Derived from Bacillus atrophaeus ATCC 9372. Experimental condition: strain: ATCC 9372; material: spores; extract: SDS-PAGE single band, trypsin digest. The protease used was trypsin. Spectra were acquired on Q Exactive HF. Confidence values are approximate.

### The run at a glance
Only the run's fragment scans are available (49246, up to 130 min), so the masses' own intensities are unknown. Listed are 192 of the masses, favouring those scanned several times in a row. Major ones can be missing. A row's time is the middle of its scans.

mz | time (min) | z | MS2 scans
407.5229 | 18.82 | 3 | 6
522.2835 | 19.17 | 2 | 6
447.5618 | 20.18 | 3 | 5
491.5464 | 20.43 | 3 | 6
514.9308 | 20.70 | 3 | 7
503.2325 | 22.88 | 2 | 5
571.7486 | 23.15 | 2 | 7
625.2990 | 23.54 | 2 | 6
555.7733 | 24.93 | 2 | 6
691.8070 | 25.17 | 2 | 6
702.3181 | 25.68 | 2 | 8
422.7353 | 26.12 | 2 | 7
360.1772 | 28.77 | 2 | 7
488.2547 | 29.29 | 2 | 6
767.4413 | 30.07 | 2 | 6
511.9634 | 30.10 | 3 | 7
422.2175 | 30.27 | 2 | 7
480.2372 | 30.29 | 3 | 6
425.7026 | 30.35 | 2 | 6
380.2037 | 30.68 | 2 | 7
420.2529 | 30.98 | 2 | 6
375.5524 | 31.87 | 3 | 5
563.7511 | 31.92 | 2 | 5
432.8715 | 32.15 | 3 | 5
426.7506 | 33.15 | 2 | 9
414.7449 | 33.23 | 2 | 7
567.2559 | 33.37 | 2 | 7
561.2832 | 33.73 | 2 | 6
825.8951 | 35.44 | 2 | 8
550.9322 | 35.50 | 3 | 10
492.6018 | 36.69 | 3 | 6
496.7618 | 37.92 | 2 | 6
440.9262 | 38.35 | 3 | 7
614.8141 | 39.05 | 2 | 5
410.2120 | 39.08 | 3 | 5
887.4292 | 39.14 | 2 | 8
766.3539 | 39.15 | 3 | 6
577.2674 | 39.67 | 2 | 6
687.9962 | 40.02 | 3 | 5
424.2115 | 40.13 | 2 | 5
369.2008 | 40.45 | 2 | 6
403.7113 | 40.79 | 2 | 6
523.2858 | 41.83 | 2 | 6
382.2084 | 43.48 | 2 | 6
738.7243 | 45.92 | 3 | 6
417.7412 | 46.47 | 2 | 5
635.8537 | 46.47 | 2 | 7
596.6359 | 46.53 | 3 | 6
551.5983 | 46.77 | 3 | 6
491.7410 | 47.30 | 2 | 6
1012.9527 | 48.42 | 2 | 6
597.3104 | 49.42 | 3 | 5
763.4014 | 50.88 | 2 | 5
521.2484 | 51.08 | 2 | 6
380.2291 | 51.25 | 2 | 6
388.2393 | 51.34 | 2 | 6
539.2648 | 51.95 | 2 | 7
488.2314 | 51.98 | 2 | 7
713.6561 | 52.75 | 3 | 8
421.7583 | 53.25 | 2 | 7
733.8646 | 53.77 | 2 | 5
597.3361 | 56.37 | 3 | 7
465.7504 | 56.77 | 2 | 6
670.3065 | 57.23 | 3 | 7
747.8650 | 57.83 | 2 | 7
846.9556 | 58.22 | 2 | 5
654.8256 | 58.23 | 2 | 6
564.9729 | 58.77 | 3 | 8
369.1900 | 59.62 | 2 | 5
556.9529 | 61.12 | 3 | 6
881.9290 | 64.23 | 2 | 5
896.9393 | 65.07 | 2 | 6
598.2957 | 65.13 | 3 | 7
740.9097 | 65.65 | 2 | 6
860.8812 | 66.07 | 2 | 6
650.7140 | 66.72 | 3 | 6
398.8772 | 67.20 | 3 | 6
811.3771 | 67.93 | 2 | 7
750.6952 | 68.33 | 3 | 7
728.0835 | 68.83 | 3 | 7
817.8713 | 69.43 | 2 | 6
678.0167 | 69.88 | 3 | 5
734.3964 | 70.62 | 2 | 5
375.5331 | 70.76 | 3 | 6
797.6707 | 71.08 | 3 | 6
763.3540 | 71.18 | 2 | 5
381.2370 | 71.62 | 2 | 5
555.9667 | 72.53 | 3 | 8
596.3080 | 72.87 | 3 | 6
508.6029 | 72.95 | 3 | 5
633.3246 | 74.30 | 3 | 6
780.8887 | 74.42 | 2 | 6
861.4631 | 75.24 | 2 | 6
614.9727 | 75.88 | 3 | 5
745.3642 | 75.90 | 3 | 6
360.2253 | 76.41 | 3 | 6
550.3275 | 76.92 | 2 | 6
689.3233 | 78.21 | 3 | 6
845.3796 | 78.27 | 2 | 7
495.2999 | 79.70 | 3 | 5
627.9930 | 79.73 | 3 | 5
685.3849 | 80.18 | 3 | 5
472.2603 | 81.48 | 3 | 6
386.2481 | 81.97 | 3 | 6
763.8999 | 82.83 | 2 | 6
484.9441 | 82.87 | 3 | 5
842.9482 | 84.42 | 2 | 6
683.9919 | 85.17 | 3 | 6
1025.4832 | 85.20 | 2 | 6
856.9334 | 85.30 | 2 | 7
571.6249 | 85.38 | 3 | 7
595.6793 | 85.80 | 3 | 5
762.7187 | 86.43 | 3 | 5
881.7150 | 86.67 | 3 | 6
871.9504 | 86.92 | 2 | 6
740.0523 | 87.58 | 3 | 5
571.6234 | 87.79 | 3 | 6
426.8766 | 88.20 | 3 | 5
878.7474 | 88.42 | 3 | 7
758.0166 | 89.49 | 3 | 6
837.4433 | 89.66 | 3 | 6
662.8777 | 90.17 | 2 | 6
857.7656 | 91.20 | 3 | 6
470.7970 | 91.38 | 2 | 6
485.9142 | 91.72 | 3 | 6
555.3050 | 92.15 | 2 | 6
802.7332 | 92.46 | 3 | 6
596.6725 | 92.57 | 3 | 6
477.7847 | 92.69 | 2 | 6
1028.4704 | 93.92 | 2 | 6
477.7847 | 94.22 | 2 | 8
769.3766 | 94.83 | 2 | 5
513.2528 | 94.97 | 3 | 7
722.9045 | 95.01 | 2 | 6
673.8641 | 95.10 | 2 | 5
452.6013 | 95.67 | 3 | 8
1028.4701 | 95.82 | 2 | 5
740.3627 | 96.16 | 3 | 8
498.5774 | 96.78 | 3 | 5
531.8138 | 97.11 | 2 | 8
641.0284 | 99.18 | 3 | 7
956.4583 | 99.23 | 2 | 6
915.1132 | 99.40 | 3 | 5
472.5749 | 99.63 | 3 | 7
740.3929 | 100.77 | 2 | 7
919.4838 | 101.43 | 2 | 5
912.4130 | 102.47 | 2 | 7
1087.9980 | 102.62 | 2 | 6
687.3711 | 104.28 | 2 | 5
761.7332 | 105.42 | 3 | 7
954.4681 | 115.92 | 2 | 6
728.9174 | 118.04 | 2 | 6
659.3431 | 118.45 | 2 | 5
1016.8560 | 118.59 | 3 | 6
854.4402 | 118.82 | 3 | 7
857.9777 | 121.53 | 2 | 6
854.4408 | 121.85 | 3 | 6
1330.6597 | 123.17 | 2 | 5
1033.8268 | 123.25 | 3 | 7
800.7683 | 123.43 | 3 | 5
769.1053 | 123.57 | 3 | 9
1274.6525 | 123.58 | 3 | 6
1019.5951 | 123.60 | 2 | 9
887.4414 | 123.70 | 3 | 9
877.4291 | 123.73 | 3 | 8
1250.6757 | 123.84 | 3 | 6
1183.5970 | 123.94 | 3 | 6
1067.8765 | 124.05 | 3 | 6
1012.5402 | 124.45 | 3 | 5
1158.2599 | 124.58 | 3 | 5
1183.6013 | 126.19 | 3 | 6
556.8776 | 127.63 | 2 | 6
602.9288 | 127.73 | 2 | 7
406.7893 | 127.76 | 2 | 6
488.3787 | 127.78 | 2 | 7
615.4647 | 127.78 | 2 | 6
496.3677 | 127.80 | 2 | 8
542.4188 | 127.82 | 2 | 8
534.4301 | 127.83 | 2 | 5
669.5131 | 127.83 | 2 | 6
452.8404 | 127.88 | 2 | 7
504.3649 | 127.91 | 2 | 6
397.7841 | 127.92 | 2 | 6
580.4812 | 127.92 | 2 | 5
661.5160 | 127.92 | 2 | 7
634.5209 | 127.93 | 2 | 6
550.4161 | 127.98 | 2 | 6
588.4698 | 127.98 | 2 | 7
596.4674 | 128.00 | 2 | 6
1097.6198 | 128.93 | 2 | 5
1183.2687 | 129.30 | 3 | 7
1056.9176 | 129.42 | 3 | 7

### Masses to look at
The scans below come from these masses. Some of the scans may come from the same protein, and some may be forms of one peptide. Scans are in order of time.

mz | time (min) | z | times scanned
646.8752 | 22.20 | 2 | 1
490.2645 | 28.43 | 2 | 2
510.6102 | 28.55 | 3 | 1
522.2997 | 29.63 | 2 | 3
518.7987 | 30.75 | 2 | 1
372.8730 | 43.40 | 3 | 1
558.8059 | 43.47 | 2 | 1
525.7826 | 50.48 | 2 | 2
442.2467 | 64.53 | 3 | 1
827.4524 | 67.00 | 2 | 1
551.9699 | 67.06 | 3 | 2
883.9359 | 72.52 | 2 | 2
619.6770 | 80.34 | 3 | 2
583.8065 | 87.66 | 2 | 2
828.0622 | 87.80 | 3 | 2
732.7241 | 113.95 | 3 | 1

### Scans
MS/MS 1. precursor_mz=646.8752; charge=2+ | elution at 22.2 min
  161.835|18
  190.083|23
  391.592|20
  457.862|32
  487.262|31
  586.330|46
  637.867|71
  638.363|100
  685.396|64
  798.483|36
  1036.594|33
Rank 1: QKTHIVVGTPGR
Match probability: 90%
Labelled peaks:
| m/z | ion |
|---|---|
| 487.262 | y5 |
| 586.330 | y6 |
| 685.396 | y7 |
| 798.483 | y8 |
| 1036.594 | y10 |
| 637.867 | precursor-H2O++ |
| 638.363 | precursor-NH3++ |

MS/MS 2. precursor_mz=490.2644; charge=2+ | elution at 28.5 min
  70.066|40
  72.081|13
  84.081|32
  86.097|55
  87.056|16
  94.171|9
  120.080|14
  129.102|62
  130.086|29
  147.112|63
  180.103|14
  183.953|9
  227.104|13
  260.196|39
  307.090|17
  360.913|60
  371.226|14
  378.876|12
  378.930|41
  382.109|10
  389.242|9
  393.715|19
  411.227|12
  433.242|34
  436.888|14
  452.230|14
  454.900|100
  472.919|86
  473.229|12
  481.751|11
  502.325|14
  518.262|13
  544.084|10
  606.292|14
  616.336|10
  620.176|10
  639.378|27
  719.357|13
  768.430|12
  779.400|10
Rank 1: NPEHIEIK
Match probability: 99%
Labelled peaks:
| m/z | ion |
|---|---|
| 147.112 | y1 |
| 260.196 | y2 |
| 389.242 | y3 |
| 502.325 | y4 |
| 639.378 | y5 |
| 768.430 | y6 |
| 433.242 | y7++ |
| 129.102 | y1-H2O |
| 130.086 | y1-NH3 |
| 371.226 | y3-H2O |
| 87.056 | a1 |
| 481.751 | precursor-NH3++ |
| 606.292 | PEHIE internal |
| 70.066 | immonium P |
| 84.081 | immonium K-NH3 |
| 86.097 | immonium L/I |

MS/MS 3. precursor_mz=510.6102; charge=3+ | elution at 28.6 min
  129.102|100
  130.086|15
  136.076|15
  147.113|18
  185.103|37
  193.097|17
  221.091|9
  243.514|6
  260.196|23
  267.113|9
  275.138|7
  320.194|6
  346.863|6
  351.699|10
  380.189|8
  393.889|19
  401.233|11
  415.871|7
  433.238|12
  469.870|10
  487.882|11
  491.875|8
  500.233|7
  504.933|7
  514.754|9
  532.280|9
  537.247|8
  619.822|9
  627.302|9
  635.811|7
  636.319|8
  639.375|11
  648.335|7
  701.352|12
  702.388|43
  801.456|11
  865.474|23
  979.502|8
Against scan 2, this peptide measures about 550.29 Da heavier. The peaks in common include that scan's y1, y2, y5 and y7++.
Rank 1: KYMKNPEHIEIK
Match probability: 99%
Labelled peaks:
| m/z | ion |
|---|---|
| 147.113 | y1 |
| 260.196 | y2 |
| 639.375 | y5 |
| 320.194 | y5++ |
| 865.474 | y7 |
| 433.238 | y7++ |
| 979.502 | y8 |
| 619.822 | y10++ |
| 701.352 | y11++ |
| 514.754 | b8++ |
| 635.811 | b10++ |
| 129.102 | y1-H2O |
| 130.086 | y1-NH3 |
| 275.138 | b2-NH3 |
| 627.302 | b10-NH3++ |
| 504.933 | precursor-NH3+++ |
| 380.189 | EHI internal |
| 537.247 | YMKN internal |
| 136.076 | immonium Y |
| 636.319 | b10++ isotope |

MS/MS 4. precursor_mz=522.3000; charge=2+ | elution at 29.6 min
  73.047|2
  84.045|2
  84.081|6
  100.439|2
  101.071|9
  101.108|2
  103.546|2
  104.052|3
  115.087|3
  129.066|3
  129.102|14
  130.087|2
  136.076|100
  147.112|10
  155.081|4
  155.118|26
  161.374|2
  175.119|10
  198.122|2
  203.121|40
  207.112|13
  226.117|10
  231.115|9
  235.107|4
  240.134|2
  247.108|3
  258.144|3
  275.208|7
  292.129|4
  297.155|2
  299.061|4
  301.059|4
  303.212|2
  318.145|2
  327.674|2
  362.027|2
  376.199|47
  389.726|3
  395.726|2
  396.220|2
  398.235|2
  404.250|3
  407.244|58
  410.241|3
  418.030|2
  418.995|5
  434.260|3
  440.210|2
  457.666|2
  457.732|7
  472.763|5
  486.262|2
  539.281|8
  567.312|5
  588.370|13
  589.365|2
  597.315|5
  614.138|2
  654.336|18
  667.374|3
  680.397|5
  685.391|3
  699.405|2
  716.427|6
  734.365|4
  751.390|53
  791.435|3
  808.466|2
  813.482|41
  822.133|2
Rank 1: VMPQALEKK
Match probability: 99%
Labelled peaks:
| m/z | ion |
|---|---|
| 147.112 | y1 |
| 275.208 | y2 |
| 404.250 | y3 |
| 588.370 | y5 |
| 716.427 | y6 |
| 813.482 | y7 |
| 407.244 | y7++ |
| 472.763 | y8++ |
| 231.115 | b2 |
| 129.102 | y1-H2O |
| 130.087 | y1-NH3 |
| 699.405 | y6-NH3 |
| 398.235 | y7-H2O++ |
| 203.121 | a2 |
| 297.155 | PQA internal |
| 410.241 | PQAL internal |
| 539.281 | PQALE internal |
| 667.374 | PQALEK internal |
| 84.045 | immonium E-H2O |
| 84.081 | immonium K-NH3 |
| 101.071 | immonium Q |
| 101.108 | immonium K |
| 104.052 | immonium M |
Likely interfering peptide: GAYPGYMKR (2+), giving b2 129.066, y1 175.119, b3 292.129, y2 303.212, y4 597.315, y5 654.336, y6 751.390

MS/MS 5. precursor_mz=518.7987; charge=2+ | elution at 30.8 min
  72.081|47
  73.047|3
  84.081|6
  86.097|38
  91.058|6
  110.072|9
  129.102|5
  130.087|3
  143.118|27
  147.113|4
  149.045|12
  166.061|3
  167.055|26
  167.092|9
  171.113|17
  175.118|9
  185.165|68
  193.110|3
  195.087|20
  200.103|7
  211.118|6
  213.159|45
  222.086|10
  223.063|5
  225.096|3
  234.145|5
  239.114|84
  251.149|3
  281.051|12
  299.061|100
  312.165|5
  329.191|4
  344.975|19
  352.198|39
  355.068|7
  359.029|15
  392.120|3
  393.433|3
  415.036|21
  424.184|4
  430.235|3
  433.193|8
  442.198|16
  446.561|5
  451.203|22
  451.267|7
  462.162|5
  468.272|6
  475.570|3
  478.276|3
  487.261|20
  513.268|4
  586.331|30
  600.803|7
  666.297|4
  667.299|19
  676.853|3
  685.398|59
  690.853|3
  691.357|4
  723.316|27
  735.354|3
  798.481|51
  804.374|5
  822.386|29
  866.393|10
Relative to scan 1, this peptide measures about 256.15 Da lighter. The peaks in common include that scan's y5, y6, y7 and y8.
Rank 1: THIVVGTPGR
Match probability: 99%
Labelled peaks:
| m/z | ion |
|---|---|
| 175.118 | y1 |
| 329.191 | y3 |
| 430.235 | y4 |
| 487.261 | y5 |
| 586.331 | y6 |
| 685.398 | y7 |
| 798.481 | y8 |
| 468.272 | y9++ |
| 239.114 | b2 |
| 352.198 | b3 |
| 451.267 | b4 |
| 312.165 | y3-NH3 |
| 211.118 | a2 |
| 72.081 | immonium V |
| 86.097 | immonium L/I |
| 110.072 | immonium H |

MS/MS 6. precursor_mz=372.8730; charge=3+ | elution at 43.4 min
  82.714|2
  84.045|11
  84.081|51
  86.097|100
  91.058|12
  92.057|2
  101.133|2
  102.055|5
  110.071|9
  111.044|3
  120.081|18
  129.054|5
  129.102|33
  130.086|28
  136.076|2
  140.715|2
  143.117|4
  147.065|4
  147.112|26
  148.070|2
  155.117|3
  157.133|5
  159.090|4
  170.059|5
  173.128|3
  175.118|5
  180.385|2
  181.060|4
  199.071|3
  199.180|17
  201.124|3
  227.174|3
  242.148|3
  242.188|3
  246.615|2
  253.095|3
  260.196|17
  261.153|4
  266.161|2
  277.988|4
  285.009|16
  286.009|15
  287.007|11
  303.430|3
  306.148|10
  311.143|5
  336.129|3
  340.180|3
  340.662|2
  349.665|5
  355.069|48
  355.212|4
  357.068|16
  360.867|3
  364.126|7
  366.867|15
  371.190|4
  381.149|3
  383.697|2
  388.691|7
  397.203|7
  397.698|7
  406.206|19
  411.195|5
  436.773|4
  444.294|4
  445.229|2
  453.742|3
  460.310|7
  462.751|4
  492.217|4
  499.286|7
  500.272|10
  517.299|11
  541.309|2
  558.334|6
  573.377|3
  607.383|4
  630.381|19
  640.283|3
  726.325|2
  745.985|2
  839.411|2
Rank 1: EDHKFSLLK
Match probability: 99%
Labelled peaks:
| m/z | ion |
|---|---|
| 147.112 | y1 |
| 260.196 | y2 |
| 460.310 | y4 |
| 607.383 | y5 |
| 436.773 | y7++ |
| 129.102 | y1-H2O |
| 130.086 | y1-NH3 |
| 242.188 | y2-H2O |
| 364.126 | b3-H2O |
| 492.217 | b4-H2O |
| 246.615 | b4-H2O++ |
| 640.283 | b5-NH3 |
| 726.325 | b6-H2O |
| 839.411 | b7-H2O |
| 102.055 | a1 |
| 366.867 | precursor-H2O+++ |
| 84.045 | immonium E-H2O |
| 84.081 | immonium K-NH3 |
| 86.097 | immonium L/I |
| 110.071 | immonium H |
| 120.081 | immonium F |

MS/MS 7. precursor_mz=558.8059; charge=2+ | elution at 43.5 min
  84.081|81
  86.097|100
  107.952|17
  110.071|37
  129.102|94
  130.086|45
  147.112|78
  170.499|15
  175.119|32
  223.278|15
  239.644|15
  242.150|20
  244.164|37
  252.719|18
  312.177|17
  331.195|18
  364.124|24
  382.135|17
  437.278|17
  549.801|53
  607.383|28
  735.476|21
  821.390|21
Rank 1: EDHKFSLLK
Match probability: 90%
Labelled peaks:
| m/z | ion |
|---|---|
| 147.112 | y1 |
| 607.383 | y5 |
| 735.476 | y6 |
| 382.135 | b3 |
| 129.102 | y1-H2O |
| 130.086 | y1-NH3 |
| 364.124 | b3-H2O |
| 549.801 | precursor-H2O++ |
| 84.081 | immonium K-NH3 |
| 86.097 | immonium L/I |
| 110.071 | immonium H |

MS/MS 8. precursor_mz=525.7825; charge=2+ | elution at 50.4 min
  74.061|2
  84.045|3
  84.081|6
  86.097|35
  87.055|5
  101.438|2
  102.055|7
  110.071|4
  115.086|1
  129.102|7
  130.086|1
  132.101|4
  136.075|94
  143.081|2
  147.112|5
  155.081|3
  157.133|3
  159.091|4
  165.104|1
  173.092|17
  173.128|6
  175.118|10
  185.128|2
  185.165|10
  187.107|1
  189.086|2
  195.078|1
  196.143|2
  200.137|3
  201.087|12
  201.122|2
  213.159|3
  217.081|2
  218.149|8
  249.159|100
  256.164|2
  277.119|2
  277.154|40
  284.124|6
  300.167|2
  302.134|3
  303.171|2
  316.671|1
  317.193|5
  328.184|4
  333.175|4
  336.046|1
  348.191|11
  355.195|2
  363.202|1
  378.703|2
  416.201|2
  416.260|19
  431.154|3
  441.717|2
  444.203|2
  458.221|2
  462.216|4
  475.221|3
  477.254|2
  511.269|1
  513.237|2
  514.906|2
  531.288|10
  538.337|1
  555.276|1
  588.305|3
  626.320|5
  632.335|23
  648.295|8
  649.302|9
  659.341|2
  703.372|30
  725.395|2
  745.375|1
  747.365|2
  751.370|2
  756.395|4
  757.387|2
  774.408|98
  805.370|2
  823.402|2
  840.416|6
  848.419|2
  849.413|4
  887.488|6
Rank 1: YLAATDVAAR
Match probability: 99%
Labelled peaks:
| m/z | ion |
|---|---|
| 175.118 | y1 |
| 317.193 | y3 |
| 416.260 | y4 |
| 531.288 | y5 |
| 632.335 | y6 |
| 316.671 | y6++ |
| 703.372 | y7 |
| 774.408 | y8 |
| 887.488 | y9 |
| 277.154 | b2 |
| 348.191 | b3 |
| 300.167 | y3-NH3 |
| 756.395 | y8-H2O |
| 757.387 | y8-NH3 |
| 378.703 | y8-H2O++ |
| 249.159 | a2 |
| 115.086 | AA-CO internal |
| 143.081 | AA internal |
| 155.081 | AT-H2O internal |
| 157.133 | LA-CO internal |
| 173.092 | AT internal |
| 185.128 | LA internal |
| 189.086 | TD-CO internal |
| 217.081 | TD internal |
| 256.164 | LAA internal |
| 74.061 | immonium T |
| 86.097 | immonium L/I |
| 136.075 | immonium Y |

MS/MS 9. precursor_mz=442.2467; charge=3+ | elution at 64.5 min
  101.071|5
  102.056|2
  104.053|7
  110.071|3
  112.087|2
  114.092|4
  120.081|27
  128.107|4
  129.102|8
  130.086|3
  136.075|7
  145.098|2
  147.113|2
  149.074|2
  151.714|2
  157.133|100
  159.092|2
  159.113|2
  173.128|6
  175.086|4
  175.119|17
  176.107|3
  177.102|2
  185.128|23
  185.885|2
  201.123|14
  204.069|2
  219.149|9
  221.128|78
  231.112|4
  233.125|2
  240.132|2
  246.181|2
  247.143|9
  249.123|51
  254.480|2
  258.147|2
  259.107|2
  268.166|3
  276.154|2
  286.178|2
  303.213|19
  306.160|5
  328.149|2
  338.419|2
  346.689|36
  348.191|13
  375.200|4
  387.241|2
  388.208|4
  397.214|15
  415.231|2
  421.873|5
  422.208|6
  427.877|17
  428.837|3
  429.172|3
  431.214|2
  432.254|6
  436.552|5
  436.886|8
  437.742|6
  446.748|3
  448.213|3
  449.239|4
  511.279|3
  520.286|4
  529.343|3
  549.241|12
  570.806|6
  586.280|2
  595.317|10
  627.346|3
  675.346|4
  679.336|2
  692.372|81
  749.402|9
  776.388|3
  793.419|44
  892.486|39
Rank 1: AITFVTPYEKR
Match probability: 99%
Labelled peaks:
| m/z | ion |
|---|---|
| 175.119 | y1 |
| 303.213 | y2 |
| 432.254 | y3 |
| 595.317 | y4 |
| 692.372 | y5 |
| 346.689 | y5++ |
| 793.419 | y6 |
| 397.214 | y6++ |
| 892.486 | y7 |
| 446.748 | y7++ |
| 520.286 | y8++ |
| 570.806 | y9++ |
| 627.346 | y10++ |
| 185.128 | b2 |
| 286.178 | b3 |
| 675.346 | y5-NH3 |
| 776.388 | y6-NH3 |
| 388.208 | y6-H2O++ |
| 437.742 | y7-H2O++ |
| 511.279 | y8-H2O++ |
| 268.166 | b3-H2O |
| 415.231 | b4-H2O |
| 157.133 | a2 |
| 173.128 | VT-CO internal |
| 201.123 | VT internal |
| 219.149 | FV-CO internal |
| 221.128 | TF-CO internal |
| 231.112 | TF-H2O internal |
| 240.132 | EK-H2O internal |
| 247.143 | FV internal |
| 249.123 | TF internal |
| 258.147 | EK internal |
| 348.191 | TFV internal |
| 449.239 | TFVT internal |
| 102.056 | immonium E |
| 112.087 | immonium R-NH3 |
| 120.081 | immonium F |
| 136.075 | immonium Y |

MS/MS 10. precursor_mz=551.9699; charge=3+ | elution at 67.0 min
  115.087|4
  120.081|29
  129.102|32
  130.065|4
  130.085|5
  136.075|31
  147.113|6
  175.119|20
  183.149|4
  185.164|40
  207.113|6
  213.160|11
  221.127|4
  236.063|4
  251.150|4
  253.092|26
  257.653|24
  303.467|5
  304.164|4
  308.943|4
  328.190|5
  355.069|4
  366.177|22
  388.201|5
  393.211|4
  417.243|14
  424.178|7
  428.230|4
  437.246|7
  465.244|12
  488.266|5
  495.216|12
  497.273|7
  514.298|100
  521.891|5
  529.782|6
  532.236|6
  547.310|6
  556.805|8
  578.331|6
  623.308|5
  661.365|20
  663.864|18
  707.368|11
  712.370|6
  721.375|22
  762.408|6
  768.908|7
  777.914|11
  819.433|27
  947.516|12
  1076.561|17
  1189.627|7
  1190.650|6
Rank 1: VLDHIEKGTFPLER
Match probability: 99%
Labelled peaks:
| m/z | ion |
|---|---|
| 175.119 | y1 |
| 304.164 | y2 |
| 417.243 | y3 |
| 514.298 | y4 |
| 257.653 | y4++ |
| 661.365 | y5 |
| 762.408 | y6 |
| 819.433 | y7 |
| 947.516 | y8 |
| 1076.561 | y9 |
| 663.864 | y11++ |
| 721.375 | y12++ |
| 777.914 | y13++ |
| 213.160 | b2 |
| 328.190 | b3 |
| 465.244 | b4 |
| 578.331 | b5 |
| 707.368 | b6 |
| 497.273 | b9++ |
| 529.782 | y9-H2O++ |
| 712.370 | y12-H2O++ |
| 768.908 | y13-H2O++ |
| 488.266 | b9-H2O++ |
| 185.164 | a2 |
| 437.246 | a4 |
| 251.150 | HI internal |
| 253.092 | DH internal |
| 366.177 | LDH internal |
| 495.216 | DHIE internal |
| 120.081 | immonium F |

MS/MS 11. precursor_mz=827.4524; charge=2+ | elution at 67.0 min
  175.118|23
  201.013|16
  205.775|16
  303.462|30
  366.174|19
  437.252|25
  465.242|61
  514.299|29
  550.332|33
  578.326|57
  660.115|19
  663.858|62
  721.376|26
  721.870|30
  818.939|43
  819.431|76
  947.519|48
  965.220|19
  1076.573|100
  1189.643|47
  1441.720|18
The same neutral mass as scan 10, at another charge and at about the same time. The peaks in common include scan 10's b5, y1, y4, y7, y8, y9, y11++ and y12++.
Rank 1: VLDHIEKGTFPLER
Match probability: 99%
Labelled peaks:
| m/z | ion |
|---|---|
| 175.118 | y1 |
| 514.299 | y4 |
| 819.431 | y7 |
| 947.519 | y8 |
| 1076.573 | y9 |
| 1189.643 | y10 |
| 663.858 | y11++ |
| 1441.720 | y12 |
| 721.376 | y12++ |
| 465.242 | b4 |
| 578.326 | b5 |
| 550.332 | a5 |
| 818.939 | precursor-NH3++ |
| 366.174 | LDH internal |

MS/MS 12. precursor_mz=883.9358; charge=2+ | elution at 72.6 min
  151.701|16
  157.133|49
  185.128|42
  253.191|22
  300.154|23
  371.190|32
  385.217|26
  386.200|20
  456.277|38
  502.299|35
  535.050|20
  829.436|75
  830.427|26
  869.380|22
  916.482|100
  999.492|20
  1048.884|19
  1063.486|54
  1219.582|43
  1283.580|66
Rank 1: ALEGLGYM(+15.99)SPTEVQQK
Match probability: 90%
Labelled peaks:
| m/z | ion |
|---|---|
| 502.299 | y4 |
| 829.436 | y7 |
| 916.482 | y8 |
| 1283.580 | y11 |
| 185.128 | b2 |
| 371.190 | b4 |
| 385.217 | y3-H2O |
| 386.200 | y3-NH3 |
| 157.133 | a2 |
| 300.154 | LEG internal |

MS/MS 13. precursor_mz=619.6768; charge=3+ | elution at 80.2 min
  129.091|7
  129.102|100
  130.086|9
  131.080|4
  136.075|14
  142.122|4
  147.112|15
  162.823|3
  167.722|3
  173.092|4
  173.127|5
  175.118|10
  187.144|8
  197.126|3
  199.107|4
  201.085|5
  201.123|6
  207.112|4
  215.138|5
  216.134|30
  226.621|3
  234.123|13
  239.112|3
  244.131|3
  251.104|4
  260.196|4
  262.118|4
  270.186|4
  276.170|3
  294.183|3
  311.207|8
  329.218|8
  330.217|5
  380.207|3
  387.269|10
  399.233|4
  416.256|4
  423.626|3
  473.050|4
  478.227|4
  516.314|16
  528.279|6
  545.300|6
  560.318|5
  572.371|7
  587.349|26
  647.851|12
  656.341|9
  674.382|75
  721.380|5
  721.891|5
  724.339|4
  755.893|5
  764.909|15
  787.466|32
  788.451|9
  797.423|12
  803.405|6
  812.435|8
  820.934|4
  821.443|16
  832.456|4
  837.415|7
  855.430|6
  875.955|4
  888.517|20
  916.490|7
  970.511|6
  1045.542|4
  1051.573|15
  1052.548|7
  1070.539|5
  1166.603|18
Rank 1: SKISFKDYTLSAEIVR
Match probability: 99%
Labelled peaks:
| m/z | ion |
|---|---|
| 175.118 | y1 |
| 387.269 | y3 |
| 516.314 | y4 |
| 587.349 | y5 |
| 294.183 | y5++ |
| 674.382 | y6 |
| 787.466 | y7 |
| 888.517 | y8 |
| 1051.573 | y9 |
| 1166.603 | y10 |
| 647.851 | y11++ |
| 721.380 | y12++ |
| 764.909 | y13++ |
| 821.443 | y14++ |
| 216.134 | b2 |
| 329.218 | b3 |
| 416.256 | b4 |
| 1070.539 | b9 |
| 755.893 | y13-H2O++ |
| 812.435 | y14-H2O++ |
| 199.107 | b2-NH3 |
| 311.207 | b3-H2O |
| 545.300 | b5-H2O |
| 1052.548 | b9-H2O |
| 173.092 | AE-CO internal |
| 173.127 | IS-CO internal |
| 187.144 | TL-CO internal |
| 197.126 | TL-H2O internal |
| 201.085 | AE internal |
| 201.123 | IS internal |
| 215.138 | TL internal |
| 244.131 | KD internal |
| 276.170 | FK internal |
| 478.227 | SFKD internal |
| 136.075 | immonium Y |

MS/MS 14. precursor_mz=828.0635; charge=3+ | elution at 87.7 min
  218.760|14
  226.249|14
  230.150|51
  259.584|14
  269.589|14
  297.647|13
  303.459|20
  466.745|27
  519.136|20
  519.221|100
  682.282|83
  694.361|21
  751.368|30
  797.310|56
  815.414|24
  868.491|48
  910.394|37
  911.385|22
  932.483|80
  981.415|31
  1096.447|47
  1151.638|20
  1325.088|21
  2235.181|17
Rank 1: TKENVDKLSEELDALDYPC(+57.02)DK
Match probability: 90%
Labelled peaks:
| m/z | ion |
|---|---|
| 519.221 | y4 |
| 682.282 | y5 |
| 797.310 | y6 |
| 910.394 | y7 |
| 1096.447 | y9 |
| 230.150 | b2 |
| 815.414 | b7 |
| 751.368 | b13++ |

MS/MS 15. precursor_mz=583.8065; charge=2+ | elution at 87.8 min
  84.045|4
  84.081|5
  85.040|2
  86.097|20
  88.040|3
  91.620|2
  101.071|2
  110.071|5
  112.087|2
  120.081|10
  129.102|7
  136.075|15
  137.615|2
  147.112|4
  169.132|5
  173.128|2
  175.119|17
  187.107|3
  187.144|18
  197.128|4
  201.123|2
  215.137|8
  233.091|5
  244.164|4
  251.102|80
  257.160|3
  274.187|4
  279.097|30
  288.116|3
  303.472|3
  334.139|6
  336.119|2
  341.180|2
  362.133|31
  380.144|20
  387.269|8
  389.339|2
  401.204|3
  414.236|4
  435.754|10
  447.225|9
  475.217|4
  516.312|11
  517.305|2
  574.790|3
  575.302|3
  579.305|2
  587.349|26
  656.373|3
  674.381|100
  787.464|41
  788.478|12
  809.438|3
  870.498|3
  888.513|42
Relative to scan 13, the neutral mass is about 690.41 Da lighter. Shared peaks include scan 13's y1, y3, y4, y5, y6, y7 and y8.
Rank 1: DYTLSAEIVR
Match probability: 99%
Labelled peaks:
| m/z | ion |
|---|---|
| 175.119 | y1 |
| 274.187 | y2 |
| 387.269 | y3 |
| 516.312 | y4 |
| 587.349 | y5 |
| 674.381 | y6 |
| 787.464 | y7 |
| 888.513 | y8 |
| 279.097 | b2 |
| 380.144 | b3 |
| 257.160 | y2-NH3 |
| 656.373 | y6-H2O |
| 870.498 | y8-H2O |
| 435.754 | y8-H2O++ |
| 362.133 | b3-H2O |
| 475.217 | b4-H2O |
| 88.040 | a1 |
| 251.102 | a2 |
| 173.128 | LS-CO internal |
| 187.144 | TL-CO internal |
| 197.128 | TL-H2O internal |
| 201.123 | LS internal |
| 215.137 | TL internal |
| 288.116 | SAE internal |
| 401.204 | LSAE internal |
| 84.045 | immonium E-H2O |
| 86.097 | immonium L/I |
| 112.087 | immonium R-NH3 |
| 136.075 | immonium Y |

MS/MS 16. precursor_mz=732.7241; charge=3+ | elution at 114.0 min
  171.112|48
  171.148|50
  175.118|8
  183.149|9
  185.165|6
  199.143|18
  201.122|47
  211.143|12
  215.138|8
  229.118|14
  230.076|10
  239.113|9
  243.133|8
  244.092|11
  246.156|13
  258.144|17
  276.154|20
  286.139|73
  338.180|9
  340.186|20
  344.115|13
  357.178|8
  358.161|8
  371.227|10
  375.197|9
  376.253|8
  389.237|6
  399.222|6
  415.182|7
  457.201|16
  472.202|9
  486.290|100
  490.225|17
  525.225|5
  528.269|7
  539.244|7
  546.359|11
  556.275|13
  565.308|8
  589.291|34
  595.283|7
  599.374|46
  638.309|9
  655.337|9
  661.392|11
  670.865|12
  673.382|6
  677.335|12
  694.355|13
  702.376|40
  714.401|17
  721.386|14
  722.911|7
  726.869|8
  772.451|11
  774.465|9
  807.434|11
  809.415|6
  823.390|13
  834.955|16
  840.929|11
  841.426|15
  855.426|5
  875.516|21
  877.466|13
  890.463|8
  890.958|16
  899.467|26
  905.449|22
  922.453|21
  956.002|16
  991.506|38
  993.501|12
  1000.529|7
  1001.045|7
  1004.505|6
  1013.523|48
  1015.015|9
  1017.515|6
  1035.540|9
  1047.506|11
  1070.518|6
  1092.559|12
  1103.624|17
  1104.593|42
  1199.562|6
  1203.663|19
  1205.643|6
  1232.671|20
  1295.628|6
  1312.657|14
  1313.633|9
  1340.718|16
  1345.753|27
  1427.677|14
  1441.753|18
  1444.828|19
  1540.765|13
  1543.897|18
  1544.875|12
Rank 1: GIDIENITHVINYDLPLEK
Match probability: 99%
Labelled peaks:
| m/z | ion |
|---|---|
| 276.154 | y2 |
| 389.237 | y3 |
| 486.290 | y4 |
| 599.374 | y5 |
| 714.401 | y6 |
| 877.466 | y7 |
| 991.506 | y8 |
| 1104.593 | y9 |
| 1203.663 | y10 |
| 1340.718 | y11 |
| 670.865 | y11++ |
| 1441.753 | y12 |
| 721.386 | y12++ |
| 834.955 | y14++ |
| 899.467 | y15++ |
| 956.002 | y16++ |
| 1013.523 | y17++ |
| 171.112 | b2 |
| 286.139 | b3 |
| 399.222 | b4 |
| 528.269 | b5 |
| 993.501 | b9 |
| 1092.559 | b10 |
| 1205.643 | b11 |
| 371.227 | y3-H2O |
| 890.463 | y15-H2O++ |
| 890.958 | y15-NH3++ |
| 1004.505 | y17-H2O++ |
| 258.144 | a3 |
| 183.149 | LP-CO internal |
| 201.122 | ID-CO internal |
| 211.143 | LP internal |
| 215.138 | IT internal |
| 229.118 | ID internal |
| 239.113 | TH internal |
| 243.133 | IE internal |
| 244.092 | EN internal |
| 338.180 | THV internal |
| 340.186 | PLE internal |
| 357.178 | IEN internal |
| 358.161 | DIE internal |
| 472.202 | DIEN internal |
Likely interfering peptide: VVDNNIVVLEDLTLDAVKTK (3+), giving b2 199.143, y3 376.253, y5 546.359, b6 655.337, y7 774.465, y8 875.516, y10 1103.624, y11 1232.671, y12 1345.753, y13 1444.828, y14 1543.897

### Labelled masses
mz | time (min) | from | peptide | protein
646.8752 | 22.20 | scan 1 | QKTHIVVGTPGR | dbpA
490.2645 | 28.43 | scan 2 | NPEHIEIK | dbpA
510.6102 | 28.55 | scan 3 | KYMKNPEHIEIK | dbpA
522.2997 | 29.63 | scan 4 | VMPQALEKK | dbpA
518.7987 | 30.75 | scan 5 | THIVVGTPGR | dbpA
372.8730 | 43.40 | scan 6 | EDHKFSLLK | dbpA
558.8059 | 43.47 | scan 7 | EDHKFSLLK | dbpA
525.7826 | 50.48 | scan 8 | YLAATDVAAR | dbpA
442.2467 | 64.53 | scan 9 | AITFVTPYEKR | dbpA
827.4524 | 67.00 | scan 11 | VLDHIEKGTFPLER | dbpA
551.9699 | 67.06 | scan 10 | VLDHIEKGTFPLER | dbpA
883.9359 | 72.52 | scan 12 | ALEGLGYM(+15.99)SPTEVQQK | dbpA
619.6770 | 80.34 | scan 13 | SKISFKDYTLSAEIVR | dbpA
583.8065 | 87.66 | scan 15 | DYTLSAEIVR | dbpA
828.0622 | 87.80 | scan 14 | TKENVDKLSEELDALDYPC(+57.02)DK | dbpA
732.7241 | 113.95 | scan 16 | GIDIENITHVINYDLPLEK | dbpA

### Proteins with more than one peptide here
- Scans 1, 2, 3, 4, 5, 6, 7, 8, 9, 10, 11, 12, 13, 14, 15 and 16: 14 peptides of ATP-dependent RNA helicase DbpA (dbpA, A0ABN3ZFV8). These scans cover residues 2-42, 121-146, 197-208, 226-234, 251-271, 295-323 and 342-352 of its 481 residues.